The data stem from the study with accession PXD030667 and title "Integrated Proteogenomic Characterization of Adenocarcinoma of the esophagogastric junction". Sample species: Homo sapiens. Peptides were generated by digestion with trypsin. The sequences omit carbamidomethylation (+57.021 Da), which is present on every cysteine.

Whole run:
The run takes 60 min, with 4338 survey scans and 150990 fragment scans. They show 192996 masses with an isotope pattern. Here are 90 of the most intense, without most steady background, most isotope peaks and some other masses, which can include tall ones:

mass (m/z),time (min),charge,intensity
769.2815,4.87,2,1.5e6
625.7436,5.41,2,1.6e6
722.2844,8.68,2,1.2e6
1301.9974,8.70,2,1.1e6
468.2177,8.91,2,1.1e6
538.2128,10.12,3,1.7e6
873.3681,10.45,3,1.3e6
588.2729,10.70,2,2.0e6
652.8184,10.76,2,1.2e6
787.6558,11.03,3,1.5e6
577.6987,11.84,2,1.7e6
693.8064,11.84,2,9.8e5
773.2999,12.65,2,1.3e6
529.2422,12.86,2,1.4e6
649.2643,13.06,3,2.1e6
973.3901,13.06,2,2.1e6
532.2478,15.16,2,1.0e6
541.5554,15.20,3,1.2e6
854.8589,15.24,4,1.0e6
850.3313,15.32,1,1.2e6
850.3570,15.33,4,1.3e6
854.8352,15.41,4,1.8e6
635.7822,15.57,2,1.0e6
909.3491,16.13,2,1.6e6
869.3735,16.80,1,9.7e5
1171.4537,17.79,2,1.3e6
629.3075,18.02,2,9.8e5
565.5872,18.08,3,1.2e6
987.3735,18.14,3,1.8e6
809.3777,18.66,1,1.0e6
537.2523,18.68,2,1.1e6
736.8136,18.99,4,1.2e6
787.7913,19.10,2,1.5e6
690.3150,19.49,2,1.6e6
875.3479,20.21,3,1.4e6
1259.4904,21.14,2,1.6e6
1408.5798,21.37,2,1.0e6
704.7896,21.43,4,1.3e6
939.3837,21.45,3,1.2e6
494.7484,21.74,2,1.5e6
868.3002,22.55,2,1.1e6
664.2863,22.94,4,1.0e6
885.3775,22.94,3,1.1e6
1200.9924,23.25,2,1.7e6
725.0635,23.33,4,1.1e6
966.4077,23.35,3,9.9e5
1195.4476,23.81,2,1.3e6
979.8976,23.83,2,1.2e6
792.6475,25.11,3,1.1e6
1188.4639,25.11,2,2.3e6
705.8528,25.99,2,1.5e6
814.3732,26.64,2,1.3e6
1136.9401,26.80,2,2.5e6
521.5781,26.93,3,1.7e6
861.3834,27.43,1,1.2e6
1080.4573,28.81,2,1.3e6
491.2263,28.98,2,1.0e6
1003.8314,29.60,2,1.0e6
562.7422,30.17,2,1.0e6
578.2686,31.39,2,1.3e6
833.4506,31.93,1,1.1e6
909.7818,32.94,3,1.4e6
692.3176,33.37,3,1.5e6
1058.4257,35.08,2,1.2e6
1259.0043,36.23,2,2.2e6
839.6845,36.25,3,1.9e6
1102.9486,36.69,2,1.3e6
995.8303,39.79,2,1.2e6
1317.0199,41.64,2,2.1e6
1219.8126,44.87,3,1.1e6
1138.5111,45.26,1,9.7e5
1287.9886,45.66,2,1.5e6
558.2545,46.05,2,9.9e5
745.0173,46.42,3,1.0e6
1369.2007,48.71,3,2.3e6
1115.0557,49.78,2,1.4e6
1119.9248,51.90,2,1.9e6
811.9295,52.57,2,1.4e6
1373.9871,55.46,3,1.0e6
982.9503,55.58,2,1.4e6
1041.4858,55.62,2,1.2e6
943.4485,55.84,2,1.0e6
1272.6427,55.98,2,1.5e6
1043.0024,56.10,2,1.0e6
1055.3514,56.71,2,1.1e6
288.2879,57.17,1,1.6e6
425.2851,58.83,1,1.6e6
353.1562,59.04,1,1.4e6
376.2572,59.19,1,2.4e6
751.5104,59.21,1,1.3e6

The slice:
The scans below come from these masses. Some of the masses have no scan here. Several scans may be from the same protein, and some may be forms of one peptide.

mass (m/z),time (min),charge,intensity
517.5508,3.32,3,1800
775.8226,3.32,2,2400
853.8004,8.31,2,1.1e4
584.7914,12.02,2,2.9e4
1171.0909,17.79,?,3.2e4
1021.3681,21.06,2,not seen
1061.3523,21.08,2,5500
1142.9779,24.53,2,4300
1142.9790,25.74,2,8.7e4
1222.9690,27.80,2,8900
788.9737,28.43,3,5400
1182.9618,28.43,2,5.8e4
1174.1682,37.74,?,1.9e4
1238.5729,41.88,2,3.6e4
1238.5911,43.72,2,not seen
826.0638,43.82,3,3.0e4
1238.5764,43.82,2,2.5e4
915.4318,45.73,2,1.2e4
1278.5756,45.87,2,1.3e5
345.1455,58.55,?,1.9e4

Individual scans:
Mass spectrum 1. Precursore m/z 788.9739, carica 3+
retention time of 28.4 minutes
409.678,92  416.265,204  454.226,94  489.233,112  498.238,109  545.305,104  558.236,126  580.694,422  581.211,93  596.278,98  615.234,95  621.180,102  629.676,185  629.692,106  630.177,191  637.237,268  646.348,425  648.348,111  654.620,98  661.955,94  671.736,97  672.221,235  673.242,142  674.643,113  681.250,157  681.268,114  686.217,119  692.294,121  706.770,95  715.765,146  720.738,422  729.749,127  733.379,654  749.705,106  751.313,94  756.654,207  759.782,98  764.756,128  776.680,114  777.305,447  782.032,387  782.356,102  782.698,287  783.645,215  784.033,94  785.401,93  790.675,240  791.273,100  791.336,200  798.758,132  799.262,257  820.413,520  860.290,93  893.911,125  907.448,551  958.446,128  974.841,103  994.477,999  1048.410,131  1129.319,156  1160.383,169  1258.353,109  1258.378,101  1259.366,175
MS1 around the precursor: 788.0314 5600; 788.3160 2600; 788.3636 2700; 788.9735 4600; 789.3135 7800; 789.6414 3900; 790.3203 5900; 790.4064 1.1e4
Proposed sequence: IHQDS(ph)ES(ph)GDELSSSSTEQIR
ID confidence: firm
Competing matches: none found
From: Rho GTPase-activating protein 12 (ARHGAP12, Q8IWW6)
Labelled peaks:
- 416.27: y3
- 454.23: y8++
- 489.23: y9-NH3++
- 545.31: y4
- 580.69: b10-H3PO4++
- 621.18: b10-NH3++
- 629.69: b10++
- 637.24: b11-H3PO4++
- 646.35: y5
- 686.22: b11++
- 692.29: b6-H3PO4
- 720.74: b12-H2O++
- 729.75: b12++
- 733.38: y6
- 764.76: b13-NH3++
- 820.41: y7
- 860.29: b15++
- 907.45: y8
- 994.48: y9
- 1129.32: b9
- 1160.38: b10-H3PO4
- 1258.38: b10

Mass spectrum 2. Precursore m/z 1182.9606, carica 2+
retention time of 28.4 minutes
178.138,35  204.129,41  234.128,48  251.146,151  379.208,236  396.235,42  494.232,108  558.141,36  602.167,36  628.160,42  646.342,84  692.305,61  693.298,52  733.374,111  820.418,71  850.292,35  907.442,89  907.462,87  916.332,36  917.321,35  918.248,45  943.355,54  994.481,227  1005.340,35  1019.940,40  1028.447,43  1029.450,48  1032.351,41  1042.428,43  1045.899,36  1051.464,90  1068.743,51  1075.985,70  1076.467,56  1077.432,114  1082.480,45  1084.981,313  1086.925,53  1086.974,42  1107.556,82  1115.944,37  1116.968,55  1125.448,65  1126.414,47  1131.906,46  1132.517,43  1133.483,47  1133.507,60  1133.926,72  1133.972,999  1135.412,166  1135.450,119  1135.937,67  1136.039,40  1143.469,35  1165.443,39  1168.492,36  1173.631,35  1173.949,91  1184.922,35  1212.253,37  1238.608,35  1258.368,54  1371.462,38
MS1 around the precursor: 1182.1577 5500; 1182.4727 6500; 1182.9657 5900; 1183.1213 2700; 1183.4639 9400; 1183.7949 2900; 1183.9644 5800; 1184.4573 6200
The same neutral mass as scan 1, in a different charge state and at about the same time. Recurring here: that scan's b10, y5, y6, y7, y8 and y9.
Proposed sequence: IHQDS(ph)ES(ph)GDELSSSSTEQIR
ID confidence: firm
Competing matches: none found
From: Rho GTPase-activating protein 12 (ARHGAP12, Q8IWW6)
Labelled peaks:
- 251.15: b2
- 379.21: b3
- 494.23: b4
- 646.34: y5
- 692.31: b6-H3PO4
- 733.37: y6
- 820.42: y7
- 907.44: y8
- 916.33: b8-H3PO4
- 994.48: y9
- 1077.43: y19-H3PO4++
- 1086.93: b19-H2O++
- 1107.56: y10
- 1126.41: y19++
- 1133.97: parent-H3PO4++
- 1173.95: parent-H2O++
- 1258.37: b10
- 1371.46: b11

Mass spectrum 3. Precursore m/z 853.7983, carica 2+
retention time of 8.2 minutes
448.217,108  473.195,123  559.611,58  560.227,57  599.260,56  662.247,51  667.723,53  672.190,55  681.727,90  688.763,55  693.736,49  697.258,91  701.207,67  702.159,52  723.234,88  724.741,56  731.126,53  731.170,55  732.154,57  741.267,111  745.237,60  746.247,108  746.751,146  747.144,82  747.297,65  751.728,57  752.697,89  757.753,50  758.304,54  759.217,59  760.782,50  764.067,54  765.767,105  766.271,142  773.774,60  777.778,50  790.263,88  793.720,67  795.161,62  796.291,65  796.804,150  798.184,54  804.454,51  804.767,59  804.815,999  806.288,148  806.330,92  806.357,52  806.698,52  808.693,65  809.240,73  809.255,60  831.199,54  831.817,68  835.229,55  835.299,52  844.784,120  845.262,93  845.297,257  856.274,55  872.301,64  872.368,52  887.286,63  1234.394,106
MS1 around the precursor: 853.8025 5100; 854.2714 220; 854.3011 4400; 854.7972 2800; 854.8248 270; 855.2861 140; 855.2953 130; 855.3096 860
Proposed sequence: SQEQSCDS(ph)AGEGSER
ID confidence: tentative
Competing matches: SQEQSCDSAGEGS(ph)ER (speculative)
From: Rho GTPase-activating protein 12 (ARHGAP12, Q8IWW6), if the peptide is right
Labelled peaks under the best match:
- 448.22: y4
- 473.20: b4
- 560.23: b5
- 681.73: y12++
- 697.26: y13-H3PO4++
- 746.25: y13++
- 746.75: y13++ iso1
- 804.82: parent-H3PO4++
- 835.30: b7
- 844.78: parent-H2O++
- 845.30: parent-NH3++
- 872.30: y8
- 1234.39: y11

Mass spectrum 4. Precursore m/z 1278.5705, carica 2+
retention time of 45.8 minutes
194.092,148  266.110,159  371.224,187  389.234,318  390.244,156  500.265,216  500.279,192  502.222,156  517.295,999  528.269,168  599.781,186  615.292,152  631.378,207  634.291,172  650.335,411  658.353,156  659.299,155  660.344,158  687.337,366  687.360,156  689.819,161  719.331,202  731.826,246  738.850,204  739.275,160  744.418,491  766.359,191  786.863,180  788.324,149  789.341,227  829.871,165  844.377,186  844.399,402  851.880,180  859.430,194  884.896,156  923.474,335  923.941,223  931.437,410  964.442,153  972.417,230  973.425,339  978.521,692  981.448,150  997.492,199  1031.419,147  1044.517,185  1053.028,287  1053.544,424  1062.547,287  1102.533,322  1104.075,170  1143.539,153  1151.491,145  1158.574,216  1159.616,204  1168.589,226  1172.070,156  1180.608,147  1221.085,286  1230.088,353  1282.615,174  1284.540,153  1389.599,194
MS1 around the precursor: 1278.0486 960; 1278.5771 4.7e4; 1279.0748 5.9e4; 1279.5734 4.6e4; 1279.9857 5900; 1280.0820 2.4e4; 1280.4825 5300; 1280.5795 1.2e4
Proposed sequence: ATT(ph)PPNQGRPDS(ph)PVYANLQELK
ID confidence: fair
Competing matches: AT(ph)TPPNQGRPDS(ph)PVYANLQELK (speculative)
From: Rho GTPase-activating protein 12 (ARHGAP12, Q8IWW6)
Labelled peaks under the best match:
- 371.22: y3-H2O
- 389.23: y3
- 500.27: y4-NH3
- 517.30: y4
- 650.34: PPNQGR internal
- 658.35: PVYANL internal
- 739.28: PDS(ph)PVY internal
- 744.42: y6
- 978.52: y8
- 1044.52: y18-H2O++
- 1053.03: y19-H3PO4++
- 1143.54: y20-H3PO4++
- 1284.54: b12-H3PO4

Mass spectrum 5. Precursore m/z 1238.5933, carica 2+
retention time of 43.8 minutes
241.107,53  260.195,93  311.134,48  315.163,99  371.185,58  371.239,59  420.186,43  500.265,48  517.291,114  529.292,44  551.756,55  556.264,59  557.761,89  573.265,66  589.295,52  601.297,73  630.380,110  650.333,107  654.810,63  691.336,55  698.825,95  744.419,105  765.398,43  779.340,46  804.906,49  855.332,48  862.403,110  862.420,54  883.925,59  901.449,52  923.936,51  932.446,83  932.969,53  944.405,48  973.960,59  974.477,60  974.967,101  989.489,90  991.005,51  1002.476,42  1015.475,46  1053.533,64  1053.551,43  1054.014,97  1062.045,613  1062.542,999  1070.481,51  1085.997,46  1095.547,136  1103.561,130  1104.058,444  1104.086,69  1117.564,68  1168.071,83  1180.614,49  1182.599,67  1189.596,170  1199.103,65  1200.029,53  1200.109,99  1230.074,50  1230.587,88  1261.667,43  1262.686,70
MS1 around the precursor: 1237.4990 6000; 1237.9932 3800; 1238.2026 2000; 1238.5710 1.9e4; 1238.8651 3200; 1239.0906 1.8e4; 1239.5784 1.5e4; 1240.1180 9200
Proposed sequence: ATT(ph)PPNQGRPDSPVYANLQELK
ID confidence: good
Competing matches: none found
From: Rho GTPase-activating protein 12 (ARHGAP12, Q8IWW6)
Labelled peaks:
- 260.20: y2
- 500.27: y4-NH3
- 517.29: y4
- 630.38: y5
- 650.33: PPNQGR internal
- 744.42: y6
- 1053.53: y19-NH3++
- 1062.05: y19++
- 1062.54: y19++ iso1
- 1103.56: y20-H3PO4++
- 1189.60: parent-H3PO4++
- 1230.07: parent-NH3++
- 1261.67: y11

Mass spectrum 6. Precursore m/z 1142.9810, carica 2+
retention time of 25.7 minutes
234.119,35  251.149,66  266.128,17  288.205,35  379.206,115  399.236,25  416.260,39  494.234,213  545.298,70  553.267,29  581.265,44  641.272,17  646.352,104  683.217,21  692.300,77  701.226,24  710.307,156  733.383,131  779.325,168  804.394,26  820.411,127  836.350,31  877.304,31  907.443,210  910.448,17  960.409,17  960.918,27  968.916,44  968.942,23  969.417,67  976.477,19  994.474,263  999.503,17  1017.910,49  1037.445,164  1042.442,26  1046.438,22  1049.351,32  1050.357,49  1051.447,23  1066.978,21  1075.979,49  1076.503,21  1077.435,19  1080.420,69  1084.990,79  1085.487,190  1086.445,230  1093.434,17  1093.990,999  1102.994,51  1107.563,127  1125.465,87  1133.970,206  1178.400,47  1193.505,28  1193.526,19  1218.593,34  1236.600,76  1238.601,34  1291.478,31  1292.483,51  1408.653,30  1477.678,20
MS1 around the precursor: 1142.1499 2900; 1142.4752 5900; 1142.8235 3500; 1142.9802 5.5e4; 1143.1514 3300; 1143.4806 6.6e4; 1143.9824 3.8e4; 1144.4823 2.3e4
Against scan 1, this peptide measures about 79.95 Da lighter. Shared peaks include scan 1's y3, y4, y5, y6, y7, y8 and y9. Shifted by that mass: that scan's b9 to 1049.35, b10 to 1178.40.
Proposed sequence: IHQDSES(ph)GDELSSSSTEQIR
ID confidence: firm
Competing matches: none found
From: Rho GTPase-activating protein 12 (ARHGAP12, Q8IWW6)
Labelled peaks:
- 251.15: b2
- 288.21: y2
- 379.21: b3
- 399.24: y3-NH3
- 416.26: y3
- 494.23: b4
- 545.30: y4
- 553.27: a5
- 581.27: b5
- 646.35: y5
- 692.30: b6-H2O
- 710.31: b6
- 733.38: y6
- 779.33: b7-H3PO4
- 820.41: y7
- 836.35: b8-H3PO4
- 877.30: b7
- 907.44: y8
- 968.92: y18-H3PO4++
- 969.42: y18-H3PO4++ iso1
- 994.47: y9
- 1017.91: y18++
- 1037.45: y19-H3PO4++
- 1049.35: b9
- 1077.44: y19-H2O++
- 1080.42: b10-H3PO4
- 1086.45: y19++
- 1093.99: parent-H3PO4++
- 1107.56: y10
- 1133.97: parent-H2O++
- 1178.40: b10
- 1193.51: b11-H3PO4
- 1218.59: y11-H2O
- 1236.60: y11
- 1291.48: b11
- 1408.65: y13
- 1477.68: y14-H3PO4

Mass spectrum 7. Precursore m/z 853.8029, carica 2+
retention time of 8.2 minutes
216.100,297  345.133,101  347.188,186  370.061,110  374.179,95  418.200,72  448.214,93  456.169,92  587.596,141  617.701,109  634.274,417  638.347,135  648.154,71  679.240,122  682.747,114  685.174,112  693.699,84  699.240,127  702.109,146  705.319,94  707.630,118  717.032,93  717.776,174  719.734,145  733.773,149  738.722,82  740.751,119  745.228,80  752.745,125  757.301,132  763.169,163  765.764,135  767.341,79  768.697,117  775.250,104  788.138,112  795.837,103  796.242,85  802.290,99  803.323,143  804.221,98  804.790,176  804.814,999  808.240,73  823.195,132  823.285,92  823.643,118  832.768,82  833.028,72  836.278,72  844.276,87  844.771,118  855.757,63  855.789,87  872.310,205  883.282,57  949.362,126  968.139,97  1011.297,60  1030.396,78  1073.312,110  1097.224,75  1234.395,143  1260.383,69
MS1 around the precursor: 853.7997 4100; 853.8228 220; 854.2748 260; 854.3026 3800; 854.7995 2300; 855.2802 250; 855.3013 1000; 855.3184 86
Proposed sequence: SQEQSCDS(ph)AGEGSER
ID confidence: tentative
Competing matches: none found
From: Rho GTPase-activating protein 12 (ARHGAP12, Q8IWW6), if the peptide is right
Labelled peaks:
- 216.10: b2
- 345.13: b3
- 448.21: y4
- 456.17: b4-NH3
- 617.70: y11++
- 634.27: y6
- 705.32: y7
- 804.81: parent-H3PO4++
- 872.31: y8
- 1073.31: b9
- 1234.40: y11

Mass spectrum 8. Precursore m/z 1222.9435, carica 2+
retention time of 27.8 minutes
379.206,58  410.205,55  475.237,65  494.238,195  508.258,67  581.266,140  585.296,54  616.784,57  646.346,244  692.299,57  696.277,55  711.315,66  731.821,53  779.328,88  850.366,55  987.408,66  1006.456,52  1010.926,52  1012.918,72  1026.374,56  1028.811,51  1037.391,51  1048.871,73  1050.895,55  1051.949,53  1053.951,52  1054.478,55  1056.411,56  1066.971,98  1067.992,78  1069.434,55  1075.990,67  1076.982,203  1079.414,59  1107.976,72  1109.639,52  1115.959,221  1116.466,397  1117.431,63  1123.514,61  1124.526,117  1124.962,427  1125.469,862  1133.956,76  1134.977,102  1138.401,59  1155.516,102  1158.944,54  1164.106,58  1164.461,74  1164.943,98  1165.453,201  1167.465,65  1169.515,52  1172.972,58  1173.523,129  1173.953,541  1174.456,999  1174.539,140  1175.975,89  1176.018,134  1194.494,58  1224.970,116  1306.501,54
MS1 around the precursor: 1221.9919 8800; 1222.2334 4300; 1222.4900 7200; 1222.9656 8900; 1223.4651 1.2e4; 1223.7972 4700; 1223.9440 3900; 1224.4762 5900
Proposed sequence: IHQDSES(ph)GDELS(ph)SSS(ph)TEQIR
ID confidence: speculative
Competing matches: IHQDSES(ph)GDELS(ph)S(ph)SSTEQIR (speculative); IHQDSES(ph)GDELS(ph)SS(ph)STEQIR (speculative)
From: Rho GTPase-activating protein 12 (ARHGAP12, Q8IWW6), if the peptide is right
Labelled peaks under the best match:
- 379.21: b3
- 494.24: b4
- 581.27: b5
- 646.35: y5
- 692.30: b6-H2O
- 779.33: b7-H3PO4
- 987.41: y8
- 1048.87: y18-H3PO4++
- 1056.41: y9-H3PO4
- 1117.43: y19-H3PO4++
- 1169.52: y10-H3PO4
- 1173.95: parent-H3PO4++
- 1174.46: parent-H3PO4++ iso1

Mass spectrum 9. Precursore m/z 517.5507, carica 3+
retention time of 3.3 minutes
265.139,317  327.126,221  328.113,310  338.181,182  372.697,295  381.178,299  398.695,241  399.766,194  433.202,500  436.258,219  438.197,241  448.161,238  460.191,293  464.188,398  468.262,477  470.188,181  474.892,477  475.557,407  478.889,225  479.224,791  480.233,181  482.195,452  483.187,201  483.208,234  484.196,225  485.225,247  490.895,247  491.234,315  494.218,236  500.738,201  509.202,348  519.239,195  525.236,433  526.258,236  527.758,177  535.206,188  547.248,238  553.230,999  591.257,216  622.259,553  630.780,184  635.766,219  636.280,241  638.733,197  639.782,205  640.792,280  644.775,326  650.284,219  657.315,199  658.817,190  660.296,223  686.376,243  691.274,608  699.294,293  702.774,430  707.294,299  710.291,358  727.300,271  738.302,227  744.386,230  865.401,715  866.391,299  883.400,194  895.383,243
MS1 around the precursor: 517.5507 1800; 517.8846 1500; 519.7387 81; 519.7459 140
Proposed sequence: HQDTASS(ph)PKDQEK
ID confidence: fair
Competing matches: HQDTAS(ph)SPKDQEK (speculative)
From: Rho GTPase-activating protein 12 (ARHGAP12, Q8IWW6)
Labelled peaks under the best match:
- 372.70: y6++
- 464.19: b4-H2O
- 482.20: b4
- 519.24: y4
- 525.24: b10-H3PO4++
- 553.23: b5
- 622.26: b6-H2O
- 702.77: b12++
- 707.29: y12++
- 744.39: y6

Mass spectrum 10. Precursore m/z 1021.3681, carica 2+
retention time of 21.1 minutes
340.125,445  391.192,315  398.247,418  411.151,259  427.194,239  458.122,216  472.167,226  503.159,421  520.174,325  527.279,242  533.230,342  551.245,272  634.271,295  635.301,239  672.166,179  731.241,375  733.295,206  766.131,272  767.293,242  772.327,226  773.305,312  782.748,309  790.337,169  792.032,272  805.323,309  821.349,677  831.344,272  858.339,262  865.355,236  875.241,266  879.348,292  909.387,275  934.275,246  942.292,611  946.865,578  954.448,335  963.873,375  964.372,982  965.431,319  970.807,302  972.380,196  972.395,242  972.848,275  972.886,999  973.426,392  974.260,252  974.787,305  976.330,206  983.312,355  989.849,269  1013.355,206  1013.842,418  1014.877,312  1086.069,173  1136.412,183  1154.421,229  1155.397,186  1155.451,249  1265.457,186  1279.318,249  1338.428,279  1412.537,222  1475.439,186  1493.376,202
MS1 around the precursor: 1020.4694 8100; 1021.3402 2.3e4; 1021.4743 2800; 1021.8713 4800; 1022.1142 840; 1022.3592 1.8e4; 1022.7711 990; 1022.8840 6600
Proposed sequence: TSFSQEQSCDS(ph)AGEGSER
ID confidence: tentative
Competing matches: TSFSQEQS(ph)CDSAGEGSER (speculative)
From: Rho GTPase-activating protein 12 (ARHGAP12, Q8IWW6), if the peptide is right
Labelled peaks under the best match:
- 391.19: y3
- 533.23: b5-H2O
- 551.25: b5
- 634.27: y6
- 790.34: b7-H2O
- 972.38: parent-H3PO4++
- 1136.41: y11-H3PO4

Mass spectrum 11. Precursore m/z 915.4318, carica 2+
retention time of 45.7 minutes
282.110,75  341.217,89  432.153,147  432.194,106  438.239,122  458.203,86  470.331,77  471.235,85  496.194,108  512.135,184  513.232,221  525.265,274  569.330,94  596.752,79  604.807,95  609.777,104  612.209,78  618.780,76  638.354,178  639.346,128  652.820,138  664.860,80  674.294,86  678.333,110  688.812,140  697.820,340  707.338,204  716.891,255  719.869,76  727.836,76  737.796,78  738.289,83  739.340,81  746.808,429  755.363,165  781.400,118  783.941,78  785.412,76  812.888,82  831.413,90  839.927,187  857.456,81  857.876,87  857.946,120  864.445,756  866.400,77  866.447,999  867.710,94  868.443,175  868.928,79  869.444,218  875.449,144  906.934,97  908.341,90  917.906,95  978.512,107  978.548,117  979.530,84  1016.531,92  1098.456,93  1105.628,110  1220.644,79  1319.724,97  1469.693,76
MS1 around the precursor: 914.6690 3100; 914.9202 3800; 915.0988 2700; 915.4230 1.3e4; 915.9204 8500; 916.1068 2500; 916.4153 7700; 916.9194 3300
Proposed sequence: S(ph)TENVNKLPELSSFGK
ID confidence: good
Competing matches: ST(ph)ENVNKLPELSSFGK (speculative)
From: Rho GTPase-activating protein 12 (ARHGAP12, Q8IWW6)
Labelled peaks under the best match:
- 438.24: y4
- 512.14: b4
- 513.23: b5-H3PO4
- 525.27: y5
- 638.35: y6
- 716.89: y13++
- 755.36: b7-H3PO4
- 781.40: y14++
- 864.45: y8
- 866.45: parent-H3PO4++
- 868.44: b8-H3PO4
- 906.93: parent-NH3++
- 1105.63: y10

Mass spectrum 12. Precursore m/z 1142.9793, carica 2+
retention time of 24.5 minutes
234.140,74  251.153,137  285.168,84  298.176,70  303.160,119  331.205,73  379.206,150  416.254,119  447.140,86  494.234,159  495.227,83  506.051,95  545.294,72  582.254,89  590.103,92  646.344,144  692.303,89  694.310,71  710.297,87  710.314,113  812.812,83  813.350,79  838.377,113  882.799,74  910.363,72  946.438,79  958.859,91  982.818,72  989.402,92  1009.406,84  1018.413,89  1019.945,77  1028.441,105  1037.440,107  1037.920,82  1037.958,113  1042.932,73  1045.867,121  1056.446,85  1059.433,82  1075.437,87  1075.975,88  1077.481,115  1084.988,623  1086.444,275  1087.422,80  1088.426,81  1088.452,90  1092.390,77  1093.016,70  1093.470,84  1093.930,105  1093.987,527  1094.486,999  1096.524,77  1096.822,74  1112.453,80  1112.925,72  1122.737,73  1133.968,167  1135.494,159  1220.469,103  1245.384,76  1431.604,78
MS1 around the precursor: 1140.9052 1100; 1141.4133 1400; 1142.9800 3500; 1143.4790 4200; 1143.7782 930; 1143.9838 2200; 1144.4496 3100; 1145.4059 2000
The same precursor as scan 6. A modification may sit on another residue here, which would move the fragments between the two sites. Recurring here: scan 6's b2, b3, b4, b6, y3, y4, y5 and y19++.
Proposed sequence: IHQDSESGDELSSSS(ph)TEQIR
ID confidence: tentative
Competing matches: IHQDSESGDELSS(ph)SSTEQIR (speculative); IHQDSESGDELS(ph)SSSTEQIR (speculative); IHQDSESGDELSSS(ph)STEQIR (speculative)
From: Rho GTPase-activating protein 12 (ARHGAP12, Q8IWW6)
Labelled peaks under the best match:
- 251.15: b2
- 379.21: b3
- 416.25: y3
- 494.23: b4
- 545.29: y4
- 646.34: y5
- 692.30: b6-H2O
- 710.31: b6
- 813.35: y6
- 1009.41: y18-NH3++
- 1037.44: y19-H3PO4++
- 1056.45: y9-H2O
- 1086.44: y19++
- 1093.99: parent-H3PO4++
- 1094.49: parent-H3PO4++ iso1
- 1133.97: parent-H2O++
- 1431.60: y12

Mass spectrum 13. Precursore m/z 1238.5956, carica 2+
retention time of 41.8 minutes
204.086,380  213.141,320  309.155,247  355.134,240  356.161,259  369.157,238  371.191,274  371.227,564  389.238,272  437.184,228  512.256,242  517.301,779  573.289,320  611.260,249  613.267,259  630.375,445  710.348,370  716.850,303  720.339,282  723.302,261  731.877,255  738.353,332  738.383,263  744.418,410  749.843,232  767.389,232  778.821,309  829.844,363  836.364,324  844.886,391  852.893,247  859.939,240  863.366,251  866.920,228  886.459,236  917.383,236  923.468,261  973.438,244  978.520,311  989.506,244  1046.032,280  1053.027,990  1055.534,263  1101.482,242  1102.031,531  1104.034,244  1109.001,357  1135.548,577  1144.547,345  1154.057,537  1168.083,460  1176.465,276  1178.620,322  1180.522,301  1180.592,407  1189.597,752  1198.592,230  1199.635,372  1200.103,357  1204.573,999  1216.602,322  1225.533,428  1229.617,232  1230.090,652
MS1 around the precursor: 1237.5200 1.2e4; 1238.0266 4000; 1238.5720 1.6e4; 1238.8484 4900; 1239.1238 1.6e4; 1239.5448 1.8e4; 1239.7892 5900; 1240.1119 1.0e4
The same precursor as scan 5, but 2 min earlier. A modification may sit on another residue here, which would move the fragments between the two sites. The peaks in common include scan 5's y4, y5 and y6.
Proposed sequence: ATTPPNQGRPDS(ph)PVYANLQELK
ID confidence: firm
Competing matches: none found
From: Rho GTPase-activating protein 12 (ARHGAP12, Q8IWW6)
Labelled peaks:
- 309.16: PPN internal
- 371.19: b4
- 371.23: y3-H2O
- 389.24: y3
- 517.30: y4
- 630.38: y5
- 710.35: b7
- 720.34: y12-NH3++
- 744.42: y6
- 749.84: b14++
- 923.47: b9
- 978.52: y8
- 1053.03: y19-H3PO4++
- 1102.03: y19++
- 1109.00: b20++
- 1135.55: b11
- 1189.60: parent-H3PO4++
- 1204.57: b12-H3PO4
- 1230.09: parent-NH3++

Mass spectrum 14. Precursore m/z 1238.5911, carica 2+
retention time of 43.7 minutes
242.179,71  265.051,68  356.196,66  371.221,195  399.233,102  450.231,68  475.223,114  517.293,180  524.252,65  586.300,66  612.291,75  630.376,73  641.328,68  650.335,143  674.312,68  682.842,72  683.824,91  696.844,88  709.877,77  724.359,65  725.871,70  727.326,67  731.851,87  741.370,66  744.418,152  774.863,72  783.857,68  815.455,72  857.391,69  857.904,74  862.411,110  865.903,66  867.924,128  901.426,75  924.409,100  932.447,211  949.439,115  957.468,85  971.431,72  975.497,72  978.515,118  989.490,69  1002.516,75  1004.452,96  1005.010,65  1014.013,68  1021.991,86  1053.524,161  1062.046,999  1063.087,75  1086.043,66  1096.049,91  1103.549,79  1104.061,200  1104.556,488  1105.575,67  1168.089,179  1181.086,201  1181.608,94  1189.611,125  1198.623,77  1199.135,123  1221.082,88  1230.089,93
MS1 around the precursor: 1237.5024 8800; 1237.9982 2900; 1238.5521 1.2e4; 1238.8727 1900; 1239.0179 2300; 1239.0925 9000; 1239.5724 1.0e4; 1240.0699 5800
The same precursor as scan 5 and at about the same time. Recurring here: that scan's y4, y5, y6 and y19++.
Proposed sequence: ATT(ph)PPNQGRPDSPVYANLQELK
ID confidence: good
Competing matches: none found
From: Rho GTPase-activating protein 12 (ARHGAP12, Q8IWW6)
Labelled peaks:
- 371.22: y3-H2O
- 450.23: b5-H3PO4
- 517.29: y4
- 630.38: y5
- 650.34: PPNQGR internal
- 744.42: y6
- 815.46: y7
- 971.43: b18-H2O++
- 978.52: y8
- 1053.52: y19-NH3++
- 1062.05: y19++
- 1103.55: y20-H3PO4++

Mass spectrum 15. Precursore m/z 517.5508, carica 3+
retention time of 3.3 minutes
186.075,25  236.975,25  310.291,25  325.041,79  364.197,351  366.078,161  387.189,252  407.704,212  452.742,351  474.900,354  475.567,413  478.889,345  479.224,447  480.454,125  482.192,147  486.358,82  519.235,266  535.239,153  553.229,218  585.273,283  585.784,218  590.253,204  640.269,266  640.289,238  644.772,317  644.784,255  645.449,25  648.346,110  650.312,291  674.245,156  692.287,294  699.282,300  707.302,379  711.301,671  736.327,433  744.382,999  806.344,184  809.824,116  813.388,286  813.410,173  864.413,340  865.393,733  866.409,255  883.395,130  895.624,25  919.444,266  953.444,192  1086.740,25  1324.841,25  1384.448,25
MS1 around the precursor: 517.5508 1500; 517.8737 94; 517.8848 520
Proposed sequence: HQDTASS(ph)PKDQEK
ID confidence: firm
Competing matches: none found
From: Rho GTPase-activating protein 12 (ARHGAP12, Q8IWW6)
Labelled peaks:
- 387.19: y3-NH3
- 482.19: b4
- 519.24: y4
- 535.24: y9++
- 553.23: b5
- 640.27: b6
- 707.30: y12++
- 744.38: y6
- 806.34: b8-H3PO4
- 813.41: y7-H3PO4

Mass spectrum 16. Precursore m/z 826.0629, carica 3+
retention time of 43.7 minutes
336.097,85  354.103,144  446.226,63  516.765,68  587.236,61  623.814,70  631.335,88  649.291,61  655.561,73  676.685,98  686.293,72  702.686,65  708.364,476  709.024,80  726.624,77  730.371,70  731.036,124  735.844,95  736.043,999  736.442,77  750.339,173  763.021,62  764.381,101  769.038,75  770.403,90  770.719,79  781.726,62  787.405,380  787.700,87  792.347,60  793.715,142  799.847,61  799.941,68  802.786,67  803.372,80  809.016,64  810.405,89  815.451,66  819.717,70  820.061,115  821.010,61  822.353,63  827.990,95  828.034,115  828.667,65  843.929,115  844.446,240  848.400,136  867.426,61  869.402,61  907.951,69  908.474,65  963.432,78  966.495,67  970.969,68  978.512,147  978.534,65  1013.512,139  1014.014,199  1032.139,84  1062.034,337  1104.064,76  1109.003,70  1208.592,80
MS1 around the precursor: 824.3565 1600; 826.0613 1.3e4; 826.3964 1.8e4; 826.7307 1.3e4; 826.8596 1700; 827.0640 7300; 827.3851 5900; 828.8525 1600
Same neutral mass as scan 14, at another charge and at about the same time. Recurring here: that scan's y7, y8 and y19++.
Proposed sequence: ATT(ph)PPNQGRPDSPVYANLQELK
ID confidence: fair
Competing matches: AT(ph)TPPNQGRPDSPVYANLQELK (speculative)
From: Rho GTPase-activating protein 12 (ARHGAP12, Q8IWW6)
Labelled peaks under the best match:
- 336.10: b3-H2O
- 354.10: b3
- 631.34: y11++
- 708.36: y19+++
- 815.45: y7
- 820.06: parent-H2O+++
- 822.35: b15-H2O++
- 843.93: y15++
- 907.95: y16++
- 978.51: y8
- 1013.51: y18++
- 1014.01: y18++ iso1
- 1062.03: y19++
- 1109.00: b20++

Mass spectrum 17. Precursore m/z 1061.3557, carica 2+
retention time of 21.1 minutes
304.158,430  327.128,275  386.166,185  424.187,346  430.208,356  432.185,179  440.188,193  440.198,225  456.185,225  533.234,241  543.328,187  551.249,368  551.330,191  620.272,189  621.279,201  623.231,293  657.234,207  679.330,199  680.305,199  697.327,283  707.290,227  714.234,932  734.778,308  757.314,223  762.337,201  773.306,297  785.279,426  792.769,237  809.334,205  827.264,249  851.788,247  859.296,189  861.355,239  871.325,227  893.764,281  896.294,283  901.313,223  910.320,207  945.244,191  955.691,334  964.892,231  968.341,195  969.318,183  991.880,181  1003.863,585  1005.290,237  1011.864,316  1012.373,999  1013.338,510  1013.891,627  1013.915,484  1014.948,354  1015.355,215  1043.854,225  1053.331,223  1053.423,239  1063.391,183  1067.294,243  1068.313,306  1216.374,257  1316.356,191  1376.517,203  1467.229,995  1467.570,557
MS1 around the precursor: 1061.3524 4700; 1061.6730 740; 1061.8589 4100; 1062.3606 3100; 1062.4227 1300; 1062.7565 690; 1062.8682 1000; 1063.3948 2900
Proposed sequence: TSFSQEQSCDS(ph)AGEGS(ph)ER
ID confidence: fair
Competing matches: TSFSQEQS(ph)CDSAGEGS(ph)ER (speculative)
From: Rho GTPase-activating protein 12 (ARHGAP12, Q8IWW6)
Labelled peaks under the best match:
- 304.16: y2
- 386.17: QEQ internal
- 430.21: y4-H3PO4
- 533.23: b5-H2O
- 551.25: b5
- 657.23: y5
- 714.23: y6
- 785.28: y7
- 893.76: y15++
- 969.32: y9-H3PO4
- 1012.37: parent-H3PO4++
- 1067.29: y9
- 1216.37: y11-H3PO4

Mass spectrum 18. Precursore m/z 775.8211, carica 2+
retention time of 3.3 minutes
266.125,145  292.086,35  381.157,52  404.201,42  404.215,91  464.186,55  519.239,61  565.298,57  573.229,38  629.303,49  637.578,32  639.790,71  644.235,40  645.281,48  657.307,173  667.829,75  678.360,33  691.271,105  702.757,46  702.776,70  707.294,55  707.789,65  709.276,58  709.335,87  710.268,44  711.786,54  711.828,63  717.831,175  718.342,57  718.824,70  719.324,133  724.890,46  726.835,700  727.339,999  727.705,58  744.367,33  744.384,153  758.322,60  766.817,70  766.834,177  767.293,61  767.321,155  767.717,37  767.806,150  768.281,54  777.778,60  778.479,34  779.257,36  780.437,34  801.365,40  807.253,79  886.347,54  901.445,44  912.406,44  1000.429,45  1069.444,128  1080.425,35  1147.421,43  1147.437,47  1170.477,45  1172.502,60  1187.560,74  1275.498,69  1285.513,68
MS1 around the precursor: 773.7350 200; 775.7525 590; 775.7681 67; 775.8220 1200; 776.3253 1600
Same neutral mass as scan 15, in a different charge state and at about the same time. Recurring here: scan 15's y4, y6 and y12++.
Proposed sequence: HQDTASS(ph)PKDQEK
ID confidence: tentative
Competing matches: HQDTAS(ph)SPKDQEK (speculative); HQDT(ph)ASSPKDQEK (speculative)
From: Rho GTPase-activating protein 12 (ARHGAP12, Q8IWW6)
Labelled peaks under the best match:
- 266.13: b2
- 381.16: b3
- 404.22: y3
- 464.19: b4-H2O
- 519.24: y4
- 702.78: b12++
- 707.29: y12++
- 707.79: y12++ iso1
- 726.84: parent-H3PO4++
- 727.34: parent-H3PO4++ iso1
- 744.38: y6
- 766.82: parent-H2O++
- 767.32: parent-NH3++
- 807.25: b7
- 1069.44: y9
- 1147.44: b10
- 1187.56: y11-H3PO4
- 1275.50: b11
- 1285.51: y11

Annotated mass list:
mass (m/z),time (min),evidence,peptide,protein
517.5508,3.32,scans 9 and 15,HQDTASS(ph)PKDQEK,ARHGAP12
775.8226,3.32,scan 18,HQDTASS(ph)PKDQEK (site uncertain),ARHGAP12
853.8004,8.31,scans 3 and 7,SQEQSCDS(ph)AGEGSER (uncertain),"ARHGAP12, if the peptide is right"
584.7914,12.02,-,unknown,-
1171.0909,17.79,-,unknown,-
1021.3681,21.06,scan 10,TSFSQEQSCDS(ph)AGEGSER (only a guess),"ARHGAP12, if the peptide is right"
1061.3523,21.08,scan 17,TSFSQEQSCDS(ph)AGEGS(ph)ER (site uncertain),ARHGAP12
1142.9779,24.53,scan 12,IHQDSESGDELSSSS(ph)TEQIR (site uncertain),ARHGAP12
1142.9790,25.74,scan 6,IHQDSES(ph)GDELSSSSTEQIR,ARHGAP12
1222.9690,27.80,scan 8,IHQDSES(ph)GDELS(ph)SSS(ph)TEQIR (only a guess),"ARHGAP12, if the peptide is right"
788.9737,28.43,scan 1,IHQDS(ph)ES(ph)GDELSSSSTEQIR,ARHGAP12
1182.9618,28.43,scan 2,IHQDS(ph)ES(ph)GDELSSSSTEQIR,ARHGAP12
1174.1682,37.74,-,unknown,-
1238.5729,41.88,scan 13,ATTPPNQGRPDS(ph)PVYANLQELK,ARHGAP12
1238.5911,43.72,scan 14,ATT(ph)PPNQGRPDSPVYANLQELK,ARHGAP12
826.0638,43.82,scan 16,ATT(ph)PPNQGRPDSPVYANLQELK (site uncertain),ARHGAP12
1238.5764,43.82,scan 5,ATT(ph)PPNQGRPDSPVYANLQELK,ARHGAP12
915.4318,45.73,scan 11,S(ph)TENVNKLPELSSFGK (site uncertain),ARHGAP12
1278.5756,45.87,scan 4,ATT(ph)PPNQGRPDS(ph)PVYANLQELK (site uncertain),ARHGAP12
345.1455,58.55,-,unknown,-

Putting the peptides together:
- Scans 1, 2, 4, 5, 6, 9, 11, 12, 13, 14, 15, 16, 17 and 18: 5 peptides of Rho GTPase-activating protein 12 (ARHGAP12, Q8IWW6). These scans cover residues 103-118, 191-250 and 454-466 of its 846 residues. Scans 3, 7, 8 and 10 may belong here too.